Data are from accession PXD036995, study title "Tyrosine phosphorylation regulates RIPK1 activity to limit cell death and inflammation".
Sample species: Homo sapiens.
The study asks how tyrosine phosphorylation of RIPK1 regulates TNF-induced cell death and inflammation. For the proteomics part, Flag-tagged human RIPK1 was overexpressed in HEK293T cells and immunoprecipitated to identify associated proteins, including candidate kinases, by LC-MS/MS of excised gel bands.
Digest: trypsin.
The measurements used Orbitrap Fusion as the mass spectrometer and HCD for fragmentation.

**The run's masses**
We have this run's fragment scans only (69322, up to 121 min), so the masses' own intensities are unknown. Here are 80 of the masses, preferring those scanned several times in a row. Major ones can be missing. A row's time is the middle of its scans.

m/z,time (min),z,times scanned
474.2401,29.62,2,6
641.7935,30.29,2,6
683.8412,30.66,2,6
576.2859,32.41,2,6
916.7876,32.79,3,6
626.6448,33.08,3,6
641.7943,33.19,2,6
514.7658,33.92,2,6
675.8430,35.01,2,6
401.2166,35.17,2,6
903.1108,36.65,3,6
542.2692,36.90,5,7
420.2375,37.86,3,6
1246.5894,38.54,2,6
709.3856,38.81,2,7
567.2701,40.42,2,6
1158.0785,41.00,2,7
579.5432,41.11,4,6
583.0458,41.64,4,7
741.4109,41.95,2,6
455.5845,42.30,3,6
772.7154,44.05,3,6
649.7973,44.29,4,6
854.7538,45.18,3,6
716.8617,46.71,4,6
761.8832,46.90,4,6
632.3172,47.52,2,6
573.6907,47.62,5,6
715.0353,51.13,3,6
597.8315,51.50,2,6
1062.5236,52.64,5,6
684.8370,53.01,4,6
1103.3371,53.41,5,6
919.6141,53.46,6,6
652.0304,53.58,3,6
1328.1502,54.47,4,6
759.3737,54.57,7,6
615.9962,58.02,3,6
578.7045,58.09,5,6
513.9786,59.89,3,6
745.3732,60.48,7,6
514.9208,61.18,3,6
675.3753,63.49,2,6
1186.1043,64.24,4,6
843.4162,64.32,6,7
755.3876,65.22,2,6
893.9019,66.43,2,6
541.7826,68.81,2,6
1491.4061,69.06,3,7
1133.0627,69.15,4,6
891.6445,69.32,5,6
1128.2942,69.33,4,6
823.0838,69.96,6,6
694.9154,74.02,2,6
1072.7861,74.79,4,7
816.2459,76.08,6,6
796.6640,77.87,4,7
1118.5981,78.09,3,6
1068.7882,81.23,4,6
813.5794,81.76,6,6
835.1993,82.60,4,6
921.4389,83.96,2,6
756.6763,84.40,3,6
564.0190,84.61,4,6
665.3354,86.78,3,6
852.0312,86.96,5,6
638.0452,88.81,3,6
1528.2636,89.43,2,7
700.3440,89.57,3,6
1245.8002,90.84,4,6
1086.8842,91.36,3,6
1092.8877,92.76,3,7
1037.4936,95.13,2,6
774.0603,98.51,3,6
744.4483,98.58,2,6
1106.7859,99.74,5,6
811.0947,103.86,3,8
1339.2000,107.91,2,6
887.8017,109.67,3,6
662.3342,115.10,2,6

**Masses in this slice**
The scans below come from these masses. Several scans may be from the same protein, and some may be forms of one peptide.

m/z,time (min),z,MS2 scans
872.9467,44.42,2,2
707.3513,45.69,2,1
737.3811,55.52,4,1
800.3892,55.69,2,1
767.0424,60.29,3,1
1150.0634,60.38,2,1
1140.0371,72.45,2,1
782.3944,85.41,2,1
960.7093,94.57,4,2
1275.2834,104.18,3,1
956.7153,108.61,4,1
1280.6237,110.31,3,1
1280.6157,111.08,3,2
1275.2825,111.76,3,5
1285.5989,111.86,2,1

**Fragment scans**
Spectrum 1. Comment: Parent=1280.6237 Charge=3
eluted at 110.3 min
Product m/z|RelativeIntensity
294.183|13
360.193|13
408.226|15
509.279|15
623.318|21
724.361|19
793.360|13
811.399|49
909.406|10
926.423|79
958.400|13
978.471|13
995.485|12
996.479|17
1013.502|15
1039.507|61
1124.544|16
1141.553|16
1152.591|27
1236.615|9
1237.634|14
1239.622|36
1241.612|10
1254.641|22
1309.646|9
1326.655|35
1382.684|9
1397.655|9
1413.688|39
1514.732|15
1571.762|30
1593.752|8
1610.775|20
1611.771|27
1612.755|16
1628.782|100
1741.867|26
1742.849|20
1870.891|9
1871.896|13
Candidates:
1) YTIYNSTGIQIGAYNYM[+15.9949]EIGGTSSSLLDSTNTNFK (very likely)
Fragment annotation:
- 294.183: y2
- 360.193: b3-H2O
- 408.226: y3
- 509.279: y4
- 623.318: y5
- 724.361: y6
- 811.399: y7
- 909.406: y8-NH3
- 926.423: y8
- 995.485: b9-H2O
- 996.479: b9-NH3
- 1013.502: b9
- 1039.507: y9
- 1124.544: b10-NH3
- 1141.553: b10
- 1152.591: y10
- 1236.615: b11-H2O
- 1239.622: y11
- 1254.641: b11
- 1309.646: y12-NH3
- 1326.655: y12
- 1382.684: b13
- 1413.688: y13
- 1514.732: y14
- 1571.762: y15
- 1610.775: y16-H2O
- 1611.771: y16-NH3
- 1628.782: y16
- 1741.867: y17
- 1870.891: y18
- 1871.896: y18 iso1

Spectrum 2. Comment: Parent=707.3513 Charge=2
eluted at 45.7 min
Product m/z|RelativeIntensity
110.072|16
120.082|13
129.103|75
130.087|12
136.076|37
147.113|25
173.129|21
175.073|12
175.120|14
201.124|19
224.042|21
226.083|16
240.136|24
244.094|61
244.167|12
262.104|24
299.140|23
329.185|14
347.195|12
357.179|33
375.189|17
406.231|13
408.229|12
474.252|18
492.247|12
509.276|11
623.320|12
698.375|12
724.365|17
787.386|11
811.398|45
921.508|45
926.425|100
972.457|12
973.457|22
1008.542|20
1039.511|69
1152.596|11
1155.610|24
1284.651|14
Compared with scan 1, the neutral mass is about 2426.16 Da lighter. Shared peaks include scan 1's y3, y4, y5, y6, y7, y8, y9 and y10.
Candidates:
1) SSSLLDSTNTNFK (near certain)
Fragment annotation:
- 120.082: immonium F
- 129.103: y1-H2O
- 130.087: y1-NH3
- 147.113: y1
- 173.129: int SL-CO
- 175.073: b2
- 201.124: int SL
- 244.094: b3-H2O
- 262.104: b3
- 347.195: a4
- 357.179: b4-H2O
- 375.189: b4
- 408.229: y3
- 492.247: y4-NH3
- 509.276: y4
- 623.320: y5
- 724.365: y6
- 811.398: y7
- 926.425: y8
- 1039.511: y9
- 1152.596: y10

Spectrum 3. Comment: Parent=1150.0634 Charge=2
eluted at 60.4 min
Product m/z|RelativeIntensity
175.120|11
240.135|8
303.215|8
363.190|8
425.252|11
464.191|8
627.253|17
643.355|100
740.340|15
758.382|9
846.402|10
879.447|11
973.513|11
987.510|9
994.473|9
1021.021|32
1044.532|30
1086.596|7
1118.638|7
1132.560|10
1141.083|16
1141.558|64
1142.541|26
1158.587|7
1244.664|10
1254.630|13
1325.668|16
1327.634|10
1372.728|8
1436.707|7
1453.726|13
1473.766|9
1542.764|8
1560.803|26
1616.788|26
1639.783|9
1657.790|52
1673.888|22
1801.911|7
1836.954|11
Candidates:
1) EEPAAK[+57.0215]YQAIFDNTTSLTDK (very likely)
Fragment annotation:
- 240.135: int PAA
- 363.190: y3
- 425.252: int PAAK[+57.0215]
- 846.402: b7
- 879.447: y8
- 994.473: y9
- 1021.021: y18^2
- 1158.587: b10
- 1254.630: y11
- 1325.668: y12
- 1436.707: y13-NH3
- 1453.726: y13
- 1616.788: y14
- 1801.911: y15

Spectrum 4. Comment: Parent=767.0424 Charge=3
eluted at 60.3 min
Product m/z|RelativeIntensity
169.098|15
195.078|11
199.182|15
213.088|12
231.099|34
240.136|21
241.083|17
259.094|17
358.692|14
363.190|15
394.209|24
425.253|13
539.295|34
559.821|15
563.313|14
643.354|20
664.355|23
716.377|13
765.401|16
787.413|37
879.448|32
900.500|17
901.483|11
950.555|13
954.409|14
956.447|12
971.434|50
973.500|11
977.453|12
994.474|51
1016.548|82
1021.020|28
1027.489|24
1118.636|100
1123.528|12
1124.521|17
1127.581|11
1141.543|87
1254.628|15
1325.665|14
The same neutral mass as scan 3, in a different charge state and at about the same time. Recurring here: scan 3's y3, y8, y9, y11, y12 and y18^2.
Candidates:
1) EEPAAK[+57.0215]YQAIFDNTTSLTDK (likely)
Fragment annotation:
- 169.098: int PA
- 231.099: a2
- 240.136: int PAA
- 241.083: b2-H2O
- 259.094: b2
- 363.190: y3
- 425.253: int PAAK[+57.0215]
- 664.355: y6
- 716.377: int PAAK[+57.0215]YQ
- 765.401: y7
- 879.448: y8
- 956.447: b8-H2O
- 977.453: y9-NH3
- 994.474: y9
- 1021.020: y18^2
- 1027.489: b9-H2O
- 1123.528: y10-H2O
- 1124.521: y10-NH3
- 1141.543: y10
- 1254.628: y11
- 1325.665: y12

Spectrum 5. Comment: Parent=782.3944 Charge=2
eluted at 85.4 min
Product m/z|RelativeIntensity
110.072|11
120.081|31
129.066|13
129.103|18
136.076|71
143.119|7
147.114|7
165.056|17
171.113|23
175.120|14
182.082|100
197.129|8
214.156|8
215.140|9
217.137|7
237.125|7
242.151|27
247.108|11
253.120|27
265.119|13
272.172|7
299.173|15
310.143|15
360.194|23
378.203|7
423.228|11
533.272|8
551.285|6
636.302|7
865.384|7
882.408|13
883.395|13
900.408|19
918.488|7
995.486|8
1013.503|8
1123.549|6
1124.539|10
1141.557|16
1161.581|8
Candidates:
1) YTIYNSTGIQIGAY (near certain)
Fragment annotation:
- 129.066: int GA
- 136.076: immonium Y
- 143.119: int GI-CO
- 171.113: int GI
- 182.082: y1
- 197.129: int TI-H2O
- 214.156: int IQ-CO
- 215.140: int TI
- 237.125: a2
- 242.151: int IQ
- 247.108: b2-H2O
- 253.120: y2
- 265.119: b2
- 299.173: int GIQ
- 310.143: y3
- 360.194: b3-H2O
- 378.203: b3
- 423.228: y4
- 551.285: y5
- 882.408: b8-H2O
- 883.395: b8-NH3
- 900.408: b8
- 995.486: b9-H2O
- 1013.503: b9
- 1123.549: b10-H2O
- 1124.539: b10-NH3
- 1141.557: b10

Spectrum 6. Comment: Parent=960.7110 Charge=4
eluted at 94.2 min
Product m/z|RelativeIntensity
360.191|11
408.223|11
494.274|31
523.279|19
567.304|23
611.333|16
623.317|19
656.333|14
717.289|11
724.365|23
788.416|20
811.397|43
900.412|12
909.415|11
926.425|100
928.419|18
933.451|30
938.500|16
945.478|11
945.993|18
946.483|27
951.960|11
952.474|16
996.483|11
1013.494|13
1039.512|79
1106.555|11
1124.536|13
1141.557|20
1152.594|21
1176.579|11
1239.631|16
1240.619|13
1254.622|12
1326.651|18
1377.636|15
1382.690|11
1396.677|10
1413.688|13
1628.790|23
Same neutral mass as scan 1, in a different charge state, but 16 min earlier. Recurring here: scan 1's y7, y8, y9, y10, y11, y12, y13 and y16.
Candidates:
1) YTIYNSTGIQIGAYNYM[+15.9949]EIGGTSSSLLDSTNTNFK (very likely)
Fragment annotation:
- 360.191: b3-H2O
- 408.223: y3
- 623.317: y5
- 724.365: y6
- 811.397: y7
- 900.412: b8
- 926.425: y8
- 996.483: b9-NH3
- 1013.494: b9
- 1039.512: y9
- 1124.536: b10-NH3
- 1141.557: b10
- 1152.594: y10
- 1239.631: y11
- 1326.651: y12
- 1382.690: b13
- 1396.677: y13-NH3
- 1413.688: y13
- 1628.790: y16

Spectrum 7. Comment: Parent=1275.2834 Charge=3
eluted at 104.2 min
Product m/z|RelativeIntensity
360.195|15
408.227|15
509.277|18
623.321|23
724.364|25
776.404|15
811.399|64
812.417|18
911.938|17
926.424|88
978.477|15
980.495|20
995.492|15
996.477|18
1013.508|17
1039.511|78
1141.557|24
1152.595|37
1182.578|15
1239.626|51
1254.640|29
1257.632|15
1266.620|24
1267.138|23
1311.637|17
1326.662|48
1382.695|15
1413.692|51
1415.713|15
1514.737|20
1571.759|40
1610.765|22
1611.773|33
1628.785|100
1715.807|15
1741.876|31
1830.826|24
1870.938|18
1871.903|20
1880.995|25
Compared with scan 6, the neutral mass is about 15.99 Da lighter. Recurring here: that scan's y7, y8, y9, y10, y11, y12, y13 and y16.
Candidates:
1) YTIYNSTGIQIGAYNYMEIGGTSSSLLDSTNTNFK (near certain)
Fragment annotation:
- 360.195: b3-H2O
- 408.227: y3
- 509.277: y4
- 623.321: y5
- 724.364: y6
- 811.399: y7
- 926.424: y8
- 995.492: b9-H2O
- 996.477: b9-NH3
- 1013.508: b9
- 1039.511: y9
- 1141.557: b10
- 1152.595: y10
- 1239.626: y11
- 1254.640: b11
- 1326.662: y12
- 1382.695: b13
- 1413.692: y13
- 1514.737: y14
- 1571.759: y15
- 1610.765: y16-H2O
- 1611.773: y16-NH3
- 1628.785: y16
- 1741.876: y17

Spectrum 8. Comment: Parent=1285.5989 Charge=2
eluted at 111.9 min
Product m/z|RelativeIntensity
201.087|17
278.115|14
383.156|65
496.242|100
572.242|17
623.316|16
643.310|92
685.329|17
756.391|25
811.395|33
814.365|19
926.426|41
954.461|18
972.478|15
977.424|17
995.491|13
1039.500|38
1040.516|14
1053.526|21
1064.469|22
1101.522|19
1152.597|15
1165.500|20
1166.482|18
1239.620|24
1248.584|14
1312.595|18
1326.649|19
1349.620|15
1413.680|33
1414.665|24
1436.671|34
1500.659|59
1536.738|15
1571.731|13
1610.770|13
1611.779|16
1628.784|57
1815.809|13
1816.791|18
Relative to scan 2, the neutral mass is about 1156.50 Da heavier. Shared peaks include scan 2's y5, y7, y8, y9 and y10.
Candidates:
1) GAYNYMEIGGTSSSLLDSTNTNFK (very likely)
Fragment annotation:
- 623.316: y5
- 811.395: y7
- 926.426: y8
- 1039.500: y9
- 1152.597: y10
- 1239.620: y11
- 1248.584: y23-NH3^2
- 1326.649: y12
- 1413.680: y13
- 1571.731: y15
- 1610.770: y16-H2O
- 1611.779: y16-NH3
- 1628.784: y16

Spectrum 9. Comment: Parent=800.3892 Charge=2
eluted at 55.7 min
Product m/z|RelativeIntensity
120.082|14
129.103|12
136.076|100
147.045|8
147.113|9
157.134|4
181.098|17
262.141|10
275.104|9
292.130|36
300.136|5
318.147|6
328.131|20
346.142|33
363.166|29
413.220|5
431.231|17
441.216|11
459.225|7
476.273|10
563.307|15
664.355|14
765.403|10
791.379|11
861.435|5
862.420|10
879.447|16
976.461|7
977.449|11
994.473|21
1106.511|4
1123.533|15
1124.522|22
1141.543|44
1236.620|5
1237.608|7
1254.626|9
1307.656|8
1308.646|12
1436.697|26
Candidates: no peptide assigned

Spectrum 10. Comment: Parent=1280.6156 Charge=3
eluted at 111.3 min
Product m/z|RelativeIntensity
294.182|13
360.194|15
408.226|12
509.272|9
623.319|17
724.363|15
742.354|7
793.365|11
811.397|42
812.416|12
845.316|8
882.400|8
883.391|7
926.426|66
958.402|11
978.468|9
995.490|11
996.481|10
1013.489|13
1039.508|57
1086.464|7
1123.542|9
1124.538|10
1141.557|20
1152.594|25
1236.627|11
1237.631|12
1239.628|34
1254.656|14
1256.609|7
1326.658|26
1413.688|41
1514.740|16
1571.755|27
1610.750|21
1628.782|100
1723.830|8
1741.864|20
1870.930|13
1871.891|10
The same neutral mass as scan 6, at another charge, but 17 min later. Recurring here: that scan's y7, y8, y9, y10, y11, y12, y13 and y16.
Candidates:
1) YTIYNSTGIQIGAYNYM[+15.9949]EIGGTSSSLLDSTNTNFK (near certain)
Fragment annotation:
- 294.182: y2
- 360.194: b3-H2O
- 408.226: y3
- 509.272: y4
- 623.319: y5
- 724.363: y6
- 811.397: y7
- 882.400: b8-H2O
- 883.391: b8-NH3
- 926.426: y8
- 995.490: b9-H2O
- 996.481: b9-NH3
- 1013.489: b9
- 1039.508: y9
- 1123.542: b10-H2O
- 1124.538: b10-NH3
- 1141.557: b10
- 1152.594: y10
- 1236.627: b11-H2O
- 1237.631: b11-H2O iso1
- 1239.628: y11
- 1326.658: y12
- 1413.688: y13
- 1514.740: y14
- 1571.755: y15
- 1628.782: y16
- 1741.864: y17

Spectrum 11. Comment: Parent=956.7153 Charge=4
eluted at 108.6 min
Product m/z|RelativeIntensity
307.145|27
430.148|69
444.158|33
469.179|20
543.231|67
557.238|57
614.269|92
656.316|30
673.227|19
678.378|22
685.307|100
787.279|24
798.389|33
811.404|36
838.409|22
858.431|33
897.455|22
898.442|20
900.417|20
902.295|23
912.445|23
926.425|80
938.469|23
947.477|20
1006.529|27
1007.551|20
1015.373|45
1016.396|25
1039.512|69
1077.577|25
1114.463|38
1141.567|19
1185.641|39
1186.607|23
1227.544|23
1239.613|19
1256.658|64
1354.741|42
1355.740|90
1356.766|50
Same neutral mass as scan 7, at another charge, but 4 min later. Shared peaks include scan 7's b10, y7, y8, y9 and y11.
Candidates:
1) YTIYNSTGIQIGAYNYMEIGGTSSSLLDSTNTNFK (toss-up)
Fragment annotation:
- 811.404: y7
- 900.417: b8
- 926.425: y8
- 1039.512: y9
- 1141.567: b10
- 1239.613: y11

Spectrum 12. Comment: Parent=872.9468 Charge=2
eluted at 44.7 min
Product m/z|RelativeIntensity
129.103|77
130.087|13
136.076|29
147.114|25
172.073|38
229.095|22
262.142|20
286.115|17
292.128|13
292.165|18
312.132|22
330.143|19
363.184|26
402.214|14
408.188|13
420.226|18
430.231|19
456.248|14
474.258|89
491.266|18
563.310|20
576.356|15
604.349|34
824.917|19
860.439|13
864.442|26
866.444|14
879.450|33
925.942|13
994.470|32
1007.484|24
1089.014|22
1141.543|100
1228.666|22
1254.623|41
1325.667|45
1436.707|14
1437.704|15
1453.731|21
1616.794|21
Compared with scan 3, this peptide measures about 554.23 Da lighter. Shared peaks include scan 3's y3, y8, y9, y11, y12, y13 and y14. Shifted by that mass: that scan's b7 to 292.165 (b2 here), b10 to 604.349 (b5 here).
Candidates:
1) KYQAIFDNTTSLTDK (near certain)
Fragment annotation:
- 129.103: y1-H2O
- 130.087: y1-NH3
- 136.076: immonium Y
- 147.114: y1
- 262.142: y2
- 292.128: int YQ
- 292.165: b2
- 363.184: y3
- 402.214: b3-H2O
- 420.226: b3
- 491.266: b4
- 563.310: y5
- 576.356: a5
- 604.349: b5
- 864.442: prec-NH3^2
- 866.444: b7
- 879.450: y8
- 994.470: y9
- 1141.543: y10
- 1254.623: y11
- 1325.667: y12
- 1436.707: y13-NH3
- 1437.704: y13-NH3 iso1
- 1453.731: y13
- 1616.794: y14

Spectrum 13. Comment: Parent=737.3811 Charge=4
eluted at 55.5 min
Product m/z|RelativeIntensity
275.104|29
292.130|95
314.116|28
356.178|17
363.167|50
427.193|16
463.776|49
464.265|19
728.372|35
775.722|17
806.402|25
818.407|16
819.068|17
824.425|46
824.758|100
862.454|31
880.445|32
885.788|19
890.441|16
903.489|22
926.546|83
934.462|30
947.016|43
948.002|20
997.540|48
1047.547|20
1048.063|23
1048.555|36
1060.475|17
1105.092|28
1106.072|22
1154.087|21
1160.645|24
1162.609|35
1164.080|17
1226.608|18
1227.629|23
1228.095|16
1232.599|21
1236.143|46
Candidates:
1) YQAIFDNTTSLTDK[+57.0215]HLDPIRENLGK (long shot)
2) YQAIFDNTTSLTDKH[+57.0215]LDPIRENLGK (long shot)
Same sequence; the site is what is uncertain.
Fragment annotation, assuming the first:
- 275.104: b2-NH3
- 292.130: b2
- 363.167: b3
- 463.776: y8^2
- 824.425: y21^3
- 824.758: y21^3 iso1
- 926.546: y8
- 947.016: y16^2
- 997.540: y17^2
- 1048.063: y18^2
- 1105.092: y19^2
- 1154.087: y20-NH3^2
- 1162.609: y20^2
- 1227.629: y21-NH3^2
- 1236.143: y21^2

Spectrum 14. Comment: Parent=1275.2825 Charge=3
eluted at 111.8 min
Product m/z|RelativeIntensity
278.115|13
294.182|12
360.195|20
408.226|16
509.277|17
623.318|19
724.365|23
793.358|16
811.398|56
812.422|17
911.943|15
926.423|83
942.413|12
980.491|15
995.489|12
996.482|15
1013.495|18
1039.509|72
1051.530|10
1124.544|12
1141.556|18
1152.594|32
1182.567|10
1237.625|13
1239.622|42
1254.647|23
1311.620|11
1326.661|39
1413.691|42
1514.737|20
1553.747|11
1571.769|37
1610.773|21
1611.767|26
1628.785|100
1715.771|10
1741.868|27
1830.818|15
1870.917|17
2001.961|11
Same precursor as scan 7, but 8 min later. The peaks in common include scan 7's y10, y11, y12, y13, y14, y15, y16 and y17.
Candidates:
1) YTIYNSTGIQIGAYNYMEIGGTSSSLLDSTNTNFK (near certain)
Fragment annotation:
- 278.115: int YN
- 294.182: y2
- 360.195: b3-H2O
- 408.226: y3
- 509.277: y4
- 623.318: y5
- 724.365: y6
- 811.398: y7
- 926.423: y8
- 995.489: b9-H2O
- 1013.495: b9
- 1039.509: y9
- 1141.556: b10
- 1152.594: y10
- 1237.625: b11-NH3
- 1239.622: y11
- 1254.647: b11
- 1326.661: y12
- 1413.691: y13
- 1514.737: y14
- 1553.747: y15-H2O
- 1571.769: y15
- 1610.773: y16-H2O
- 1611.767: y16-NH3
- 1628.785: y16
- 1741.868: y17
- 1870.917: y18
- 2001.961: y19

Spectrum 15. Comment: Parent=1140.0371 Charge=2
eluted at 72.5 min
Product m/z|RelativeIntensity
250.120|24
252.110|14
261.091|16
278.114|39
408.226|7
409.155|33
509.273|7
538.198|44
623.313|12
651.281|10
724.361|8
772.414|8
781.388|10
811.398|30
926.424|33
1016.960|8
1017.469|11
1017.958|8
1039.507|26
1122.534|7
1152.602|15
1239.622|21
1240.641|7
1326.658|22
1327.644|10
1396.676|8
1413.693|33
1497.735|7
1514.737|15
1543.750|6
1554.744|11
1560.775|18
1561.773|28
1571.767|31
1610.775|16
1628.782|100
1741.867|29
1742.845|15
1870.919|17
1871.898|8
Relative to scan 8, this peptide measures about 291.12 Da lighter. Recurring here: that scan's y7, y8, y9, y10, y11, y12, y13 and y16.
Candidates:
1) NYMEIGGTSSSLLDSTNTNFK (near certain)
Fragment annotation:
- 250.120: a2
- 261.091: b2-NH3
- 278.114: b2
- 408.226: y3
- 409.155: b3
- 509.273: y4
- 538.198: b4
- 623.313: y5
- 651.281: b5
- 724.361: y6
- 811.398: y7
- 926.424: y8
- 1039.507: y9
- 1152.602: y10
- 1239.622: y11
- 1326.658: y12
- 1396.676: y13-NH3
- 1413.693: y13
- 1514.737: y14
- 1554.744: y15-NH3
- 1571.767: y15
- 1610.775: y16-H2O
- 1628.782: y16
- 1741.867: y17
- 1870.919: y18

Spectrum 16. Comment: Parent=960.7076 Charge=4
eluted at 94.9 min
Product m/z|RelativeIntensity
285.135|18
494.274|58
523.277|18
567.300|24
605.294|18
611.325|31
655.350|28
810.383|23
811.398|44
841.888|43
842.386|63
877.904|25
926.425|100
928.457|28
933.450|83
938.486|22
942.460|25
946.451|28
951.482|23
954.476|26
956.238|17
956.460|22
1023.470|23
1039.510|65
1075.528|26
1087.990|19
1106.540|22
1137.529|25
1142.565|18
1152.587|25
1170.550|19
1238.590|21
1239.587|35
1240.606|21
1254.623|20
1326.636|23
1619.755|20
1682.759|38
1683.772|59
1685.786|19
The same precursor as scan 6. The peaks in common include that scan's y7, y8, y9, y10 and y12.
Candidates:
1) YTIYNSTGIQIGAYNYM[+15.9949]EIGGTSSSLLDSTNTNFK (toss-up)
Fragment annotation:
- 605.294: y5-H2O
- 811.398: y7
- 926.425: y8
- 956.460: prec-NH3^4
- 1039.510: y9
- 1152.587: y10
- 1254.623: b11
- 1326.636: y12

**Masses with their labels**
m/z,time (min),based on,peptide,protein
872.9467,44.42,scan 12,KYQAIFDNTTSLTDK,RIPK1
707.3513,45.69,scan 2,SSSLLDSTNTNFK,RIPK1
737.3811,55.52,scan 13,YQAIFDNTTSLTDK[+57.0215]HLDPIRENLGK (only a guess),"RIPK1, if the peptide is right"
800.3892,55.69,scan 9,no label,-
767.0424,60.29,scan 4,EEPAAK[+57.0215]YQAIFDNTTSLTDK (uncertain),"RIPK1, if the peptide is right"
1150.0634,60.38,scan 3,EEPAAK[+57.0215]YQAIFDNTTSLTDK,RIPK1
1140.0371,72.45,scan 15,NYMEIGGTSSSLLDSTNTNFK,RIPK1
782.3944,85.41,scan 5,YTIYNSTGIQIGAY,RIPK1
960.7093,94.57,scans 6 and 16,YTIYNSTGIQIGAYNYM[+15.9949]EIGGTSSSLLDSTNTNFK,RIPK1
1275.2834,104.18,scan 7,YTIYNSTGIQIGAYNYMEIGGTSSSLLDSTNTNFK,RIPK1
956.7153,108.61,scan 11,YTIYNSTGIQIGAYNYMEIGGTSSSLLDSTNTNFK (uncertain),"RIPK1, if the peptide is right"
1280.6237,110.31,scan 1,YTIYNSTGIQIGAYNYM[+15.9949]EIGGTSSSLLDSTNTNFK,RIPK1
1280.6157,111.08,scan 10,YTIYNSTGIQIGAYNYM[+15.9949]EIGGTSSSLLDSTNTNFK,RIPK1
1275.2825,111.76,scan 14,YTIYNSTGIQIGAYNYMEIGGTSSSLLDSTNTNFK,RIPK1
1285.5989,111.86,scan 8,GAYNYMEIGGTSSSLLDSTNTNFK,RIPK1

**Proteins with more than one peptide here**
- Scans 1, 2, 3, 5, 6, 7, 8, 10, 12, 14 and 15: 7 peptides of Receptor-interacting serine/threonine-protein kinase 1 (RIPK1, Q13546). These scans cover residues 531-585 of its 671 residues. Scans 4, 11, 13 and 16 may belong here too.